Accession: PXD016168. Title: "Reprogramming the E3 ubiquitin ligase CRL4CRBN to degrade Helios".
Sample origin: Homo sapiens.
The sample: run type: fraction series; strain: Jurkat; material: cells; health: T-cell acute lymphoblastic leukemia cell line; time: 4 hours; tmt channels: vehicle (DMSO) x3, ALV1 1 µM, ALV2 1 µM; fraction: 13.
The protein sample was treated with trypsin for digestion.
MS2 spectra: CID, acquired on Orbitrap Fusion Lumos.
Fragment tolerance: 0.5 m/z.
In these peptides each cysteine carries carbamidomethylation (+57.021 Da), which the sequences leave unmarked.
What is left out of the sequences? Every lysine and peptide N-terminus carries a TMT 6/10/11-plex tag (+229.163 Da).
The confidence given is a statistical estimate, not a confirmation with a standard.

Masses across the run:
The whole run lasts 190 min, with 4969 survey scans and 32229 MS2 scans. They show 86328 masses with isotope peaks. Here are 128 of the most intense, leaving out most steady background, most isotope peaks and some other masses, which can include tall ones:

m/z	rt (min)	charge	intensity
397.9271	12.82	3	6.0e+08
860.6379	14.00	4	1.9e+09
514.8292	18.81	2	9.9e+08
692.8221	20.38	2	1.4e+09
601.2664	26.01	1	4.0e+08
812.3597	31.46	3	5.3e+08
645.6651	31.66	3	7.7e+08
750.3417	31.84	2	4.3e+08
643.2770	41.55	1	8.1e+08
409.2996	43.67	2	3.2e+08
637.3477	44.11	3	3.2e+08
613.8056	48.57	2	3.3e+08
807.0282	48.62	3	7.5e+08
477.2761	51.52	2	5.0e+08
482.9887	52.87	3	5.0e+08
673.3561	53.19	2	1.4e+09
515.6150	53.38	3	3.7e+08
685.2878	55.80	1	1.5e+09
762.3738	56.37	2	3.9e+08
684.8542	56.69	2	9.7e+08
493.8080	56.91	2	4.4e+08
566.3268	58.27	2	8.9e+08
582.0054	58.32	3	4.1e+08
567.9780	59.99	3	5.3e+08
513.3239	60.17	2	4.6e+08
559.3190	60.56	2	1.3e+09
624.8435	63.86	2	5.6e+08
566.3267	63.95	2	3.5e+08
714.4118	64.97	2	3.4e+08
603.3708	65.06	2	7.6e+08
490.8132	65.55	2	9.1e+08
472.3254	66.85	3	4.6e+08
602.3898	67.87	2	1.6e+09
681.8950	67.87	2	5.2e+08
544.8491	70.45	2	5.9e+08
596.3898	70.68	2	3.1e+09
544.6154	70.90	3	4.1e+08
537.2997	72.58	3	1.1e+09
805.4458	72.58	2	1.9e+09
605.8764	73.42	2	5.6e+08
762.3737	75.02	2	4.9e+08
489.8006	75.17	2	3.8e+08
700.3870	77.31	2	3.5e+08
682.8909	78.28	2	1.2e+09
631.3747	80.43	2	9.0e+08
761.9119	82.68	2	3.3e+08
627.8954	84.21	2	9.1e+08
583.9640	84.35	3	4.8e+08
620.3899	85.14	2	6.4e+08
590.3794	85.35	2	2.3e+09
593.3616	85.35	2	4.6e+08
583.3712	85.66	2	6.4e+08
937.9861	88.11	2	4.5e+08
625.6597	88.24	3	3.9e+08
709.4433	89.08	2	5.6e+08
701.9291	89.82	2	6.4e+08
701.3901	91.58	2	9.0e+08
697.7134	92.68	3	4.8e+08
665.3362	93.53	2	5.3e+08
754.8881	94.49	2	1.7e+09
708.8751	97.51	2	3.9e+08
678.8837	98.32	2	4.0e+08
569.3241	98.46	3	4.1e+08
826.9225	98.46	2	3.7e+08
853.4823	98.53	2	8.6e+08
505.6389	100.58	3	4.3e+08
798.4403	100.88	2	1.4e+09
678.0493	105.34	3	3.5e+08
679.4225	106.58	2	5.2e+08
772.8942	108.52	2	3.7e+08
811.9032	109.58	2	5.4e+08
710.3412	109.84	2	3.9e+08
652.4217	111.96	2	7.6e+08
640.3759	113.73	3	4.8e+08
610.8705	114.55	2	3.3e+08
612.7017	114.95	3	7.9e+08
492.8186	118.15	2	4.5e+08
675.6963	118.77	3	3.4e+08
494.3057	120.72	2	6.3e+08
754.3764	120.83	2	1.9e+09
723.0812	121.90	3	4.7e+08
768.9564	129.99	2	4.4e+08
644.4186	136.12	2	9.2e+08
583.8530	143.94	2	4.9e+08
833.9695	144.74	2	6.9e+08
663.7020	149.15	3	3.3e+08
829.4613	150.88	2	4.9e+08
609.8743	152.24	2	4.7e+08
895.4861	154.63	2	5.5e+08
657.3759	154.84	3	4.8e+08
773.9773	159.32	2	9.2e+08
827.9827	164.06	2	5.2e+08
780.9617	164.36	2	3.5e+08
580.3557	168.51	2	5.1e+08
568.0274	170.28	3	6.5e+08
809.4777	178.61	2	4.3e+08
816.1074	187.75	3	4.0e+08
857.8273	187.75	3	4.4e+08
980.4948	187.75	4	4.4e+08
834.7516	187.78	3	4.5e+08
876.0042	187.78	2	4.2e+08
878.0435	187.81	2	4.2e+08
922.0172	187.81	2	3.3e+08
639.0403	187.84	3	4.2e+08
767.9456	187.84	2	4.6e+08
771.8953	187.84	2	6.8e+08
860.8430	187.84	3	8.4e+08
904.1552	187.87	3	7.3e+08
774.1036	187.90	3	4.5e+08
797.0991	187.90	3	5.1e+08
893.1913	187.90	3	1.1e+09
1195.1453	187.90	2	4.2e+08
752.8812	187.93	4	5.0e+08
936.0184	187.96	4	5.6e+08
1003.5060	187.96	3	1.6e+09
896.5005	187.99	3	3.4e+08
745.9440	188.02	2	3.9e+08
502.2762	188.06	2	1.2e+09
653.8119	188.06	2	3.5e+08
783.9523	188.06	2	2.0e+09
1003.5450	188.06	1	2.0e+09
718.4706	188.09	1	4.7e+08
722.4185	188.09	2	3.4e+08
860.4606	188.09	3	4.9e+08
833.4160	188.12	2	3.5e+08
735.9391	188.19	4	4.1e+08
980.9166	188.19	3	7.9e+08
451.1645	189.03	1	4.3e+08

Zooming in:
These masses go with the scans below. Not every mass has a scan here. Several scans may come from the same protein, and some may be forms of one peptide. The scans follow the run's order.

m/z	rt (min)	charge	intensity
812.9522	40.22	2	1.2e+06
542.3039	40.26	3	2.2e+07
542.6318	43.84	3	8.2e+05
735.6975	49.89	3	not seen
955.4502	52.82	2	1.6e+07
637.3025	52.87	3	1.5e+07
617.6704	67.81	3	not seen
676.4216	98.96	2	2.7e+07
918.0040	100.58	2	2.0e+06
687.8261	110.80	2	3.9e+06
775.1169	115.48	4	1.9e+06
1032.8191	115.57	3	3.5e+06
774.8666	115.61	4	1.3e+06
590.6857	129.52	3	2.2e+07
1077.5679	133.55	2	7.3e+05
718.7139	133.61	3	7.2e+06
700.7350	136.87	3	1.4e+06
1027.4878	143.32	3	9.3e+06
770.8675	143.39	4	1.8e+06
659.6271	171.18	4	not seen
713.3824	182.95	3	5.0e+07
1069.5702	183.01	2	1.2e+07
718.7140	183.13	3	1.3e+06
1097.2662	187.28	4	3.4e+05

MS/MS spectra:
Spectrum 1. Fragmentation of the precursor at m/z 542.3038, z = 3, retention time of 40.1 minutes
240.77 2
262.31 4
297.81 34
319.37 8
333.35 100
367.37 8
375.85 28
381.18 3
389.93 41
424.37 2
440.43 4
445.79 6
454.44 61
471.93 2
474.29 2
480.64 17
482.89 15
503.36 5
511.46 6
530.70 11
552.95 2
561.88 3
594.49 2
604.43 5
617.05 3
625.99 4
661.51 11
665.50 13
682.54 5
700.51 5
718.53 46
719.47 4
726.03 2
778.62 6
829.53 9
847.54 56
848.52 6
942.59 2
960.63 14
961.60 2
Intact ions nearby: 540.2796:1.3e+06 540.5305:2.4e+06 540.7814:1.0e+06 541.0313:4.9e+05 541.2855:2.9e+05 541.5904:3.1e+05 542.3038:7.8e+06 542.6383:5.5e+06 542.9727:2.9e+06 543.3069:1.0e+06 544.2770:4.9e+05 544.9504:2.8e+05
First choice: LHNAIEGGTQLSR
ID confidence: 0.99
From: H/ACA ribonucleoprotein complex subunit DKC1 (DKC1, O60832)
Fragment assignments:
- b4++, 333.35
- b6++, 454.44
- y8, 847.54
- y7, 718.53
- b5++, 389.93
- b3++, 297.81
- b7++, 482.89
- y9, 960.63
- b4, 665.50
- y6, 661.51
- y8-H2O, 829.53
- b8++, 511.46
- y8 M+1, 848.52
- b5, 778.62
- y4, 503.36
- y7-H2O, 700.51
- b11++, 682.54
- y5, 604.43
- b10++, 625.99
- y7 M+1, 719.47
- y2, 262.31
- b10-H2O++, 617.05
- b9++, 561.88
- y9-H2O, 942.59
- b3, 594.49
- b2++, 240.77
- y9 M+1, 961.60

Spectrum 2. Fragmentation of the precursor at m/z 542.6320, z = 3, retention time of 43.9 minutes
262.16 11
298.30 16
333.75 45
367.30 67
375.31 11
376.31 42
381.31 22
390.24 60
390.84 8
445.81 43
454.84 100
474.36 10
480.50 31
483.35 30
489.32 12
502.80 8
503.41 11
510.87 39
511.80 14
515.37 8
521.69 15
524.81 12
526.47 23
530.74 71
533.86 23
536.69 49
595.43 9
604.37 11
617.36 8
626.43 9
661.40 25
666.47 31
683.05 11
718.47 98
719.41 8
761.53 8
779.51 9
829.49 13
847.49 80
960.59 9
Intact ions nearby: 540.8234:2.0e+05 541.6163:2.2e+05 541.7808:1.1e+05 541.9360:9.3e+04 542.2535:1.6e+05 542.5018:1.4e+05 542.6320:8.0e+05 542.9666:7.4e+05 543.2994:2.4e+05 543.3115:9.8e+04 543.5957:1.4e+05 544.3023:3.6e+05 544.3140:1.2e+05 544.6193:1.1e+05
Against scan 1, the neutral mass is about 0.98 Da heavier. Recurring here: scan 1's b10++, y2, y4, y5, y6, y7, y8 and y9.
First choice: LHN(deam)AIEGGTQLSR
ID confidence: 0.95
From: H/ACA ribonucleoprotein complex subunit DKC1 (DKC1, O60832)
Fragment assignments:
- b6++, 454.84
- y7, 718.47
- y8, 847.49
- b5++, 390.24
- prec-H2O+++, 536.69
- b4++, 333.75
- b6-H2O++, 445.81
- b2 or y9++, 480.50
- b4, 666.47
- b7++, 483.35
- y6, 661.40
- b3++, 298.30
- y8-H2O, 829.49
- y4, 503.41
- y5, 604.37
- y2, 262.16
- y3, 375.31
- b11++, 683.05
- b7-H2O++, 474.36
- b5, 779.51
- y9, 960.59
- b10++, 626.43
- b3, 595.43
- y7 M+1, 719.41
- b5-H2O, 761.53
- b8-H2O++, 502.80
- b10-H2O++, 617.36

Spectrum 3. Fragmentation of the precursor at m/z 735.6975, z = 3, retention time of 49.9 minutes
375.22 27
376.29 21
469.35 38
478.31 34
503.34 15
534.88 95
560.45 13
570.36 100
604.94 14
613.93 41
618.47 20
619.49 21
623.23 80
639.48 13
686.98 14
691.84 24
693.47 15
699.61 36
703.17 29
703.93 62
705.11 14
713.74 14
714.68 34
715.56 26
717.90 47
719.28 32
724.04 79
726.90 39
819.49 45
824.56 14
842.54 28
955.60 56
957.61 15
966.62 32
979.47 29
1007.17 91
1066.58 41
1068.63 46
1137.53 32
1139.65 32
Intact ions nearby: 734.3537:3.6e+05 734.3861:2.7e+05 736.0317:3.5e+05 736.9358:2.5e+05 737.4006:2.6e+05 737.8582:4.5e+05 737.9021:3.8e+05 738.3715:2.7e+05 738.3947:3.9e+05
First choice: PNQDGTLIASCSNDQTVR
ID confidence: 0.99
From: Platelet-activating factor acetylhydrolase IB subunit beta (PAFAH1B1, P43034)
Fragment assignments:
- b9++, 570.36
- b17-H2O++, 1007.17
- b7, 955.60
- b8, 1068.63
- y7, 819.49
- y9, 1066.58
- b10++, 613.93
- b16++, 966.62
- y10, 1137.53
- b9, 1139.65
- y8, 979.47
- b6, 842.54
- y3, 375.22
- y5, 618.47
- y4, 503.34
- b16-H2O++, 957.61
- b10-H2O++, 604.94
- y10-H2O++, 560.45

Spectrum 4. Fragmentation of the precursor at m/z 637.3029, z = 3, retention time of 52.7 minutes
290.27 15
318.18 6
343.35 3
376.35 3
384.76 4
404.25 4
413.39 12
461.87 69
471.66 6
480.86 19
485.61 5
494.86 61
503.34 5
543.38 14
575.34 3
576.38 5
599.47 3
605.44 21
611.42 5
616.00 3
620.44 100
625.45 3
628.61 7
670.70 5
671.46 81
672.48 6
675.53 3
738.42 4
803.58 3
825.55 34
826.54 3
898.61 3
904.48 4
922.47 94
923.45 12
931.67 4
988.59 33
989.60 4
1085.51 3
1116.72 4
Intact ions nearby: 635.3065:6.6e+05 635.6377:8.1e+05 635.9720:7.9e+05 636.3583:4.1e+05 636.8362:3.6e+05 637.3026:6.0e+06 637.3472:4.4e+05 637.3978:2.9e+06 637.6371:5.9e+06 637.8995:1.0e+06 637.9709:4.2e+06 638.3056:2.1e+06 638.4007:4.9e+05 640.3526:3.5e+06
First choice: DGTPAPGYPSYQQYH
ID confidence: 0.99
From: Mitochondrial import inner membrane translocase subunit Tim17-B (TIMM17B, O60830)
Fragment assignments:
- y10++, 620.44
- y7, 922.47
- b5, 671.46
- y7++, 461.87
- b8++, 494.86
- b7 or y6, 825.55
- b8, 988.59
- y8++ or b9++, 543.38
- y7 M+1, 923.45
- b7++ or y6++, 413.39
- b5 M+1, 672.48
- b3, 503.34
- y10-H2O++, 611.42
- y7-H2O, 904.48
- b8 M+1, 989.60
- y5, 738.42
- y4, 575.34
- y8, 1085.51

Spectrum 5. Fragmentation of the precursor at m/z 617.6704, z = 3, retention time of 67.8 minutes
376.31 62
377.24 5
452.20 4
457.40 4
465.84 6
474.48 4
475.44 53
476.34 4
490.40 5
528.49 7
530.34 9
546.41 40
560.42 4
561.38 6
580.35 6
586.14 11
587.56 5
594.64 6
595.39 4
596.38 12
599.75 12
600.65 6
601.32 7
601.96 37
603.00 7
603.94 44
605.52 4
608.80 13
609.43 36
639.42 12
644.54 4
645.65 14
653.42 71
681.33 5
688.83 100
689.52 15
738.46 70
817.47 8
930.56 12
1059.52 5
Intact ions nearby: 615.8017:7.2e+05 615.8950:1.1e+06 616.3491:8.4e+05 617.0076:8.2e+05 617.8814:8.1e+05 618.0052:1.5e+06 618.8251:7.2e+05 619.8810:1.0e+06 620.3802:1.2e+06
First choice: SENEQIEM(ox)VAVK
ID confidence: 0.99
From: NEDD4-binding protein 2 (N4BP2, Q86UW6)
Fragment assignments:
- b10++, 688.83
- b9++, 653.42
- b11++, 738.46
- y1, 376.31
- y2, 475.44
- b8++, 603.94
- y3, 546.41
- y4, 645.65
- b6, 930.56
- b7++, 530.34
- b5, 817.47
- y3-H2O, 528.49
- b6++, 465.84
- y1 M+1, 377.24
- b7, 1059.52
- b9-H2O++, 644.54
- b3, 560.42
- y2 M+1, 476.34

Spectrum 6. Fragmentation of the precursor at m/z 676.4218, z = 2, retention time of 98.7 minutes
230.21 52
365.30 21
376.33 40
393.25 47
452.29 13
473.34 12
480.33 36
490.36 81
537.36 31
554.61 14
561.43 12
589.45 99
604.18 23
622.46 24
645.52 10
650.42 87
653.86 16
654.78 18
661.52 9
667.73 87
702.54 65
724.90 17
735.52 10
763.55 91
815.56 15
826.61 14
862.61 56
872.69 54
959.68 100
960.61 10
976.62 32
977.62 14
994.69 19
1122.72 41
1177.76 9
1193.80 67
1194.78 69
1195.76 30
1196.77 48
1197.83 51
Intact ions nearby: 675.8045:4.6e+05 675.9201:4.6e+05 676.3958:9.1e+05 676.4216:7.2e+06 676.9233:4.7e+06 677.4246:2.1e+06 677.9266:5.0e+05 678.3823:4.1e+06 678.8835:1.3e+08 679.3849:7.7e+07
First choice: YSGLIVNK
ID confidence: 0.99
From: Dipeptidyl peptidase 9 (DPP9, Q86TI2)
Fragment assignments:
- y7, 959.68
- y3, 589.45
- b5, 763.55
- prec-H2O++, 667.73
- b4, 650.42
- y2, 490.36
- y4, 702.54
- b6, 862.61
- y6, 872.69
- b1, 393.25
- y1, 376.33
- b2, 480.33
- b7, 976.62
- b3, 537.36
- a4, 622.46
- a1, 365.30
- y5, 815.56
- b7 M+1, 977.62
- a2, 452.29
- y2-NH3, 473.34
- a5, 735.52
- y7 M+1, 960.61

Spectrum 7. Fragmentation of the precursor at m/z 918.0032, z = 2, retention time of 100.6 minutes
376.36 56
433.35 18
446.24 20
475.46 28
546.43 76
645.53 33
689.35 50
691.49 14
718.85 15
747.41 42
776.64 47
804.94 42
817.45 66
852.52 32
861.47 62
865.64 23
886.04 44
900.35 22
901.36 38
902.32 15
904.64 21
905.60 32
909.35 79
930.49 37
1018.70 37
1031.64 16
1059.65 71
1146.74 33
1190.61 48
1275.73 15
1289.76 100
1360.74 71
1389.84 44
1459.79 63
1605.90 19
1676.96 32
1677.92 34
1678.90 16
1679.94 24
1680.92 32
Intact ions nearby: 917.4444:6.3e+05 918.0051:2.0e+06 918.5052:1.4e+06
Against scan 5, this peptide measures about 16.00 Da lighter. Recurring here: scan 5's b5, b6, b7, y1, y2, y3 and y4.
First choice: SENEQIEMVAVK
ID confidence: 0.99
From: NEDD4-binding protein 2 (N4BP2, Q86UW6)
Fragment assignments:
- b9, 1289.76
- prec-H2O++, 909.35
- y3, 546.43
- b7, 1059.65
- b10, 1360.74
- b5, 817.45
- b11, 1459.79
- y1, 376.36
- b4, 689.35
- b8, 1190.61
- y5, 776.64
- y10, 1389.84
- y7, 1018.70
- b6, 930.49
- y8, 1146.74
- y4, 645.53
- y6, 905.60
- y2, 475.46
- b2, 446.24
- a7, 1031.64
- y9, 1275.73

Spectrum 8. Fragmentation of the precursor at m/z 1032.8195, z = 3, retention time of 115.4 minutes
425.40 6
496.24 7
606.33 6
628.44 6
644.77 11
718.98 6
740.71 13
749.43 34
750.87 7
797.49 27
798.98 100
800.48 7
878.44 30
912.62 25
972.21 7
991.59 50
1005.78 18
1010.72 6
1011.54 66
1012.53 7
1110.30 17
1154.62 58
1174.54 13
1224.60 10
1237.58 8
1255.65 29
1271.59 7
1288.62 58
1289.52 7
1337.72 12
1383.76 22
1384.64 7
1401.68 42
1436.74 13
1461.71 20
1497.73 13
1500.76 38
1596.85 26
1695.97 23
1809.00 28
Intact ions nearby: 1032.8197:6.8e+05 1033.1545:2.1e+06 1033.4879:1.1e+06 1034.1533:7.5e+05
First choice: GPSYEDLYTQNVVINM(ox)DDQEDLHR
ID confidence: 0.99
From: General transcription factor IIE subunit 1 (GTF2E1, P29083)
Fragment assignments:
- b12++, 798.98
- y10, 1288.62
- b8, 1154.62
- b7, 991.59
- y11, 1401.68
- y12, 1500.76
- b11++, 749.43
- b6, 878.44
- b9, 1255.65
- b14, 1809.00
- y6, 797.49
- b12, 1596.85
- y7 or y15-H2O++, 912.62
- b13, 1695.97
- b10, 1383.76
- b23++, 1461.71
- y18++, 1110.30
- b11, 1497.73
- y9, 1174.54
- y18+++, 740.71
- y10++, 644.77
- b9-H2O, 1237.58
- y12++, 750.87
- b7++, 496.24
- y10-NH3, 1271.59
- y10 M+1, 1289.52
- y13++, 800.48
- y16++, 972.21
- a4, 606.33
- b9++, 628.44
- y3, 425.40

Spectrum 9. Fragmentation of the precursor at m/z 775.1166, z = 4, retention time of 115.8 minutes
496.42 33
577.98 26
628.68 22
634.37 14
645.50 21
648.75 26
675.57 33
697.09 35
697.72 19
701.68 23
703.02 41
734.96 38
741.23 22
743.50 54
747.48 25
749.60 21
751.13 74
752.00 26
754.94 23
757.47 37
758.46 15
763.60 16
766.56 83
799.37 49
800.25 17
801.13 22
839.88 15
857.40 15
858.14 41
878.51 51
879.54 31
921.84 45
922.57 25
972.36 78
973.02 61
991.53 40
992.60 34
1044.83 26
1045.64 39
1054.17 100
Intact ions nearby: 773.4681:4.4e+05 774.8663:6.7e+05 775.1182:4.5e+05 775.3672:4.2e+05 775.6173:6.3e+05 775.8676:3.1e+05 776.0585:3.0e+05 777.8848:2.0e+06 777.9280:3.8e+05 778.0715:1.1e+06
First choice: GPSYEDLYTQNVVINM(ox)DDQEDLHR as its M+1 isotope
ID confidence: 0.70
Runners-up: GPSYEDLYTQN(deam)VVINM(ox)DDQEDLHR [0.10]; GPSYEDLYTQNVVIN(deam)M(ox)DDQEDLHR [0.05]; other [0.15]
From: General transcription factor IIE subunit 1 (GTF2E1, P29083)
Fragment assignments (top candidate):
- y16++, 972.36
- y12++, 751.13
- b6, 878.51
- b12++, 799.37
- y15++, 921.84
- y17+++, 703.02
- b7, 991.53
- b6 M+1, 879.54
- b8++, 577.98
- b11++, 749.60
- y14++, 857.40
- b4, 634.37

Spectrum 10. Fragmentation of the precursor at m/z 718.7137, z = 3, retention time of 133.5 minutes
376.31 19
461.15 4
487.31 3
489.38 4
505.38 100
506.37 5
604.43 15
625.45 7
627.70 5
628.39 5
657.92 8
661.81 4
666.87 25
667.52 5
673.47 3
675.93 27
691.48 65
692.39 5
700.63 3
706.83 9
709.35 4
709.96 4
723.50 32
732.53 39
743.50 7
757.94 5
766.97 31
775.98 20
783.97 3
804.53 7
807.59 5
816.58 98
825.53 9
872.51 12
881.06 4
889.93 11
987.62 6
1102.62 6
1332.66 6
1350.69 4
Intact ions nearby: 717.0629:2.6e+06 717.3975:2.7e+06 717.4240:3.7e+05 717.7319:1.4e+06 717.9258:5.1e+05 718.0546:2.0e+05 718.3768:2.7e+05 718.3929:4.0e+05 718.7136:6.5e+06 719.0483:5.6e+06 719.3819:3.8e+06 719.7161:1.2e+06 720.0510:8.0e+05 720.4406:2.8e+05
First choice: ALDTLEDDM(ox)TISVEK
ID confidence: 0.99
From: Squalene synthase (FDFT1, P37268)
Fragment assignments:
- y2, 505.38
- b13-H2O++, 816.58
- y4, 691.48
- b11++, 732.53
- b11-H2O++, 723.50
- b12-H2O++, 766.97
- b10++, 675.93
- b10-H2O++, 666.87
- b12++, 775.98
- y1, 376.31
- y3, 604.43
- b6, 872.51
- b14++, 889.93
- b13++, 825.53
- y10++, 706.83
- b9++, 625.45
- b5, 743.50
- y5, 804.53
- b8, 1102.62
- b10-H2O, 1332.66
- b7, 987.62
- y2 M+1, 506.37
- y4 M+1, 692.39
- b14-H2O++, 881.06
- b10, 1350.69
- y2-H2O, 487.31
- y4-H2O, 673.47

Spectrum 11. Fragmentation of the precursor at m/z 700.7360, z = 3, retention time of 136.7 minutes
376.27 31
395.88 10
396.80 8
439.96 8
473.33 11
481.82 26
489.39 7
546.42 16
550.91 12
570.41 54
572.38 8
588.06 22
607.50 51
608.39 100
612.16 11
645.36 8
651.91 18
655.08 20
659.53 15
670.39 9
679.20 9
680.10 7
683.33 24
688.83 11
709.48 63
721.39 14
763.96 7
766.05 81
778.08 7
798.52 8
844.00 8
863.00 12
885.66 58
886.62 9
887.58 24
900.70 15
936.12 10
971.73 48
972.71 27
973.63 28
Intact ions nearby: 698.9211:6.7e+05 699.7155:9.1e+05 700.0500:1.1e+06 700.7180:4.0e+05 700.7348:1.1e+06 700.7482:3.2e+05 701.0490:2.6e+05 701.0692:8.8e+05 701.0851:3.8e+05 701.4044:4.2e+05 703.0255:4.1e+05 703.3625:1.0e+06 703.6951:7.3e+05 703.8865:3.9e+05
First choice: ALCALEGRDPELGLK
ID confidence: 0.99
From: Elongation factor Tu, mitochondrial (TUFM, P49411)
Fragment assignments:
- b9++, 608.39
- y6, 885.66
- y9++, 607.50
- y1, 376.27
- b6, 887.58
- y3, 546.42
- y4, 659.53
- y14++, 900.70
- b11++, 721.39
- b8++, 550.91
- b14++, 863.00
- y6 M+1, 886.62
- y13++, 844.00
- b4, 645.36
- y2, 489.39
- b12++, 778.08
- y12++, 763.96

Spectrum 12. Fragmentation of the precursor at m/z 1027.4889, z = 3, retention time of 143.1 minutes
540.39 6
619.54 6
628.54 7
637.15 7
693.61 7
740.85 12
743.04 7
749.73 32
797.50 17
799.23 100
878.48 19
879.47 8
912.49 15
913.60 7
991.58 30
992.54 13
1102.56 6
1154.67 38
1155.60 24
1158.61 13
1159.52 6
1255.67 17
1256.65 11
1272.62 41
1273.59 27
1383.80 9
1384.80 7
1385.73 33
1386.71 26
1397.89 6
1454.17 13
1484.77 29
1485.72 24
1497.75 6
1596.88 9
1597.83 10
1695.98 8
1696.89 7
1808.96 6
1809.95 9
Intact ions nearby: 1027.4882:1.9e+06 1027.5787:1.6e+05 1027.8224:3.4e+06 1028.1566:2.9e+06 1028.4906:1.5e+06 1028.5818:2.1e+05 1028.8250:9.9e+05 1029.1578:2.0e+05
Against scan 8, this peptide measures about 15.99 Da lighter. Shared peaks include that scan's b9++, b10, b11, b11++, b12, b12++, b13 and y6. Shifted by that mass, divided by the ion's charge: that scan's y9 to 1158.61, y10 to 1272.62, y11 to 1385.73, y12 to 1484.77, y12++ to 743.04.
First choice: GPSYEDLYTQNVVINMDDQEDLHR
ID confidence: 0.99
From: General transcription factor IIE subunit 1 (GTF2E1, P29083)
Fragment assignments:
- b12++, 799.23
- y10, 1272.62
- b8, 1154.67
- y11, 1385.73
- b11++, 749.73
- b7, 991.58
- y12, 1484.77
- y10 M+1, 1273.59
- y11 M+1, 1386.71
- y12 M+1, 1485.72
- b8 M+1, 1155.60
- b6, 878.48
- b9, 1255.67
- y6, 797.50
- y7, 912.49
- y9, 1158.61
- b7 M+1, 992.54
- b9 M+1, 1256.65
- b12 M+1, 1597.83
- b12, 1596.88
- b10, 1383.80
- b6 M+1, 879.47
- b13, 1695.98
- y12++, 743.04
- b13 M+1, 1696.89
- b10 M+1, 1384.80
- b9++, 628.54
- y11++, 693.61
- y9 M+1, 1159.52
- y23++, 1397.89
- y4, 540.39
- b11, 1497.75

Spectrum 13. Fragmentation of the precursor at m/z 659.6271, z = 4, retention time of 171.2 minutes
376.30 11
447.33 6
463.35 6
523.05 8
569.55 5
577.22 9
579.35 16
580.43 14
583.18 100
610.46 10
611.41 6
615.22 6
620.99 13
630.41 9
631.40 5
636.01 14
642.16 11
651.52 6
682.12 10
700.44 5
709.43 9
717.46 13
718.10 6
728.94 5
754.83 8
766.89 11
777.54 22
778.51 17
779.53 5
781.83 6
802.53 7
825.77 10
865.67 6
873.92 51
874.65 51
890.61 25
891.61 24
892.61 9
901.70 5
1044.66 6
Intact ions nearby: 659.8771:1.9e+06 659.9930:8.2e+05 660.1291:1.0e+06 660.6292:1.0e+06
First choice: VSDVFLPSEGFNFKPHK
ID confidence: 0.90
From: NEDD4-binding protein 2 (N4BP2, Q86UW6)
Fragment assignments:
- y11++, 873.92
- b6, 890.61
- b5, 777.54
- y1, 376.30
- y3, 610.46
- b4, 630.41
- b4 M+1, 631.40

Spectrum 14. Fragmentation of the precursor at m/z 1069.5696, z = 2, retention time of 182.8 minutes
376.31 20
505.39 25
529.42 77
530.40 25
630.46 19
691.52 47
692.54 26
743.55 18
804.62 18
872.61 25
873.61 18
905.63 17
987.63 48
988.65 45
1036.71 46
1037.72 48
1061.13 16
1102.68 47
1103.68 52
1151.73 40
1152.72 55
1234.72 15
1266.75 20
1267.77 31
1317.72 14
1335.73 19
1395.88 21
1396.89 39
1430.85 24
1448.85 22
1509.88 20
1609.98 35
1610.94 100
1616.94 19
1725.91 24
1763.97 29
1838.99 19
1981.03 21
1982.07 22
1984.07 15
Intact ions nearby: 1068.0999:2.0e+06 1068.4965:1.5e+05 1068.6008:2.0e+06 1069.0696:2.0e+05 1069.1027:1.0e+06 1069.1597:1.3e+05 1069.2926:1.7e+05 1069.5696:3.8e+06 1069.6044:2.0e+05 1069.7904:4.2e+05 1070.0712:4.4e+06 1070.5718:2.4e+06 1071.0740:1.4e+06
Compared with scan 10, this peptide measures about 15.99 Da lighter. Recurring here: that scan's b5, b6, b7, b8, y1, y2, y4 and y5.
First choice: ALDTLEDDMTISVEK
ID confidence: 0.99
From: Squalene synthase (FDFT1, P37268)
Fragment assignments:
- b3, 529.42
- b7, 987.63
- y4, 691.52
- b8, 1102.68
- y7, 1036.71
- y8, 1151.73
- y12, 1609.98
- y4 M+1, 692.54
- b3 M+1, 530.40
- b6, 872.61
- y2, 505.39
- y10, 1395.88
- y9, 1266.75
- y1, 376.31
- b4, 630.46
- b13-NH3, 1616.94
- b5, 743.55
- y5, 804.62
- y6, 905.63
- b10-NH3, 1317.72

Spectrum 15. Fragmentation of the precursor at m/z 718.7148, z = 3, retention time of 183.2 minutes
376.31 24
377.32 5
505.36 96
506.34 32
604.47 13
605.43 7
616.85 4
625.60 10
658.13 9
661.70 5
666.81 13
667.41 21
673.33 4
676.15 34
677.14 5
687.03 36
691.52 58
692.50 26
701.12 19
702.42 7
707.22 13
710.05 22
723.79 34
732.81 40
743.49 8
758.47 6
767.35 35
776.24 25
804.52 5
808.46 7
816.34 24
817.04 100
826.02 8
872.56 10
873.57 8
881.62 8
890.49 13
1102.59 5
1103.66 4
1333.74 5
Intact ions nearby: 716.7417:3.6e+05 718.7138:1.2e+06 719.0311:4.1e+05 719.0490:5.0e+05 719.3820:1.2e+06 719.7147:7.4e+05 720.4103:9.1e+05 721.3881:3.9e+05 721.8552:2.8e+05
Same precursor as scan 10, but 50 min later. Shared peaks include scan 10's b10++, b11++, b12++, y1, y2, y3, y4 and y5.
First choice: ALDTLEDDM(ox)TISVEK
ID confidence: 0.99
From: Squalene synthase (FDFT1, P37268)
Fragment assignments:
- y2, 505.36
- y4, 691.52
- b11++, 732.81
- b10++, 676.15
- y2 M+1, 506.34
- y4 M+1, 692.50
- b12++, 776.24
- y1, 376.31
- b13-H2O++, 816.34
- b10-H2O++, 666.81
- y3, 604.47
- b9++, 625.60
- b6, 872.56
- b5, 743.49
- y5, 804.52
- y1 M+1, 377.32
- b8, 1102.59
- b8 M+1, 1103.66

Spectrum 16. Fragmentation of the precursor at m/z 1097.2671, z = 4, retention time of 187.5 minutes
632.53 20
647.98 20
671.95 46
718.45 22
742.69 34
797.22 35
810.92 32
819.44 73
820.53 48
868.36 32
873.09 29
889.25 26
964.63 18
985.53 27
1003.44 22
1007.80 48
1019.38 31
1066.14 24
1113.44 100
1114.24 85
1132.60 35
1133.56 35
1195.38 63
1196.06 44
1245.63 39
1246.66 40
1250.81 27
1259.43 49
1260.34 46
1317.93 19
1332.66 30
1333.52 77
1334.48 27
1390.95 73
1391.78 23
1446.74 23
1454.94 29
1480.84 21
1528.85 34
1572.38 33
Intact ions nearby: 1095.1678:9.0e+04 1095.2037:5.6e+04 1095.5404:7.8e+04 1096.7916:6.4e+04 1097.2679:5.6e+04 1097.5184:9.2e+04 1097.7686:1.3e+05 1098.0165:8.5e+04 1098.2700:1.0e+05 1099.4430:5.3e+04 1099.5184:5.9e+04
First choice: ETEETPSELSFQDFEYPDYDDYRAEAFLHQQK
ID confidence: 0.90
From: NEDD4-binding protein 2 (N4BP2, Q86UW6)
Fragment assignments:
- y16++, 1113.44
- b5, 819.44
- y18++, 1259.43
- b5 M+1, 820.53
- b9, 1245.63
- b8, 1132.60
- y16+++, 742.69
- b10 or y19++, 1332.66
- b7-H2O, 985.53
- b4, 718.45
- b7, 1003.44
- y3, 632.53
- b20-H2O++, 1317.93

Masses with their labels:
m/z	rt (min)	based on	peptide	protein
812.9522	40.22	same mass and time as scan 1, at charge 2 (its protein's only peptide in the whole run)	LHNAIEGGTQLSR	DKC1 (rests on one peptide)
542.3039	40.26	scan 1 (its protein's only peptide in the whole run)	LHNAIEGGTQLSR	DKC1 (rests on one peptide)
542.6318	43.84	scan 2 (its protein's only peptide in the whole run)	LHN(deam)AIEGGTQLSR	DKC1 (rests on one peptide)
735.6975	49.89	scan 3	PNQDGTLIASCSNDQTVR	PAFAH1B1
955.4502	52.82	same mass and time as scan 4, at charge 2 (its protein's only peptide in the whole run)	DGTPAPGYPSYQQYH	TIMM17B (rests on one peptide)
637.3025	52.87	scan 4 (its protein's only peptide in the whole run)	DGTPAPGYPSYQQYH	TIMM17B (rests on one peptide)
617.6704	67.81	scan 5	SENEQIEM(ox)VAVK	N4BP2
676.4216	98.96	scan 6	YSGLIVNK	DPP9
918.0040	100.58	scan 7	SENEQIEMVAVK	N4BP2
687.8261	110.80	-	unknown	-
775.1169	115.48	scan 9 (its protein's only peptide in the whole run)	GPSYEDLYTQNVVINM(ox)DDQEDLHR as its M+1 isotope (uncertain)	GTF2E1 (rests on one peptide)
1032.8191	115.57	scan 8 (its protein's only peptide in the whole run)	GPSYEDLYTQNVVINM(ox)DDQEDLHR	GTF2E1 (rests on one peptide)
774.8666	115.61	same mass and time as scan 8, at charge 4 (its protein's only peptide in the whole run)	GPSYEDLYTQNVVINM(ox)DDQEDLHR	GTF2E1 (rests on one peptide)
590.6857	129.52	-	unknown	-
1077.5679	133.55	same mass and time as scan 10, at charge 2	ALDTLEDDM(ox)TISVEK	FDFT1
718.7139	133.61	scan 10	ALDTLEDDM(ox)TISVEK	FDFT1
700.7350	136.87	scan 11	ALCALEGRDPELGLK	TUFM
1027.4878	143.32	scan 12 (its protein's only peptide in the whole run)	GPSYEDLYTQNVVINMDDQEDLHR	GTF2E1 (rests on one peptide)
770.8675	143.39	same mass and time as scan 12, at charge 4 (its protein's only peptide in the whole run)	GPSYEDLYTQNVVINMDDQEDLHR	GTF2E1 (rests on one peptide)
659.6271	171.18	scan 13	VSDVFLPSEGFNFKPHK	N4BP2
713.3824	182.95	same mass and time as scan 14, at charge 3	ALDTLEDDMTISVEK	FDFT1
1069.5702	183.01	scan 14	ALDTLEDDMTISVEK	FDFT1
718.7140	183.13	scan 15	ALDTLEDDM(ox)TISVEK	FDFT1
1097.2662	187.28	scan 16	ETEETPSELSFQDFEYPDYDDYRAEAFLHQQK	N4BP2

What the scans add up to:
- Scans 5, 7, 13 and 16: 3 peptides of NEDD4-binding protein 2 (N4BP2, Q86UW6). These scans cover residues 314-330, 698-709 and 1601-1632 of its 1770 residues.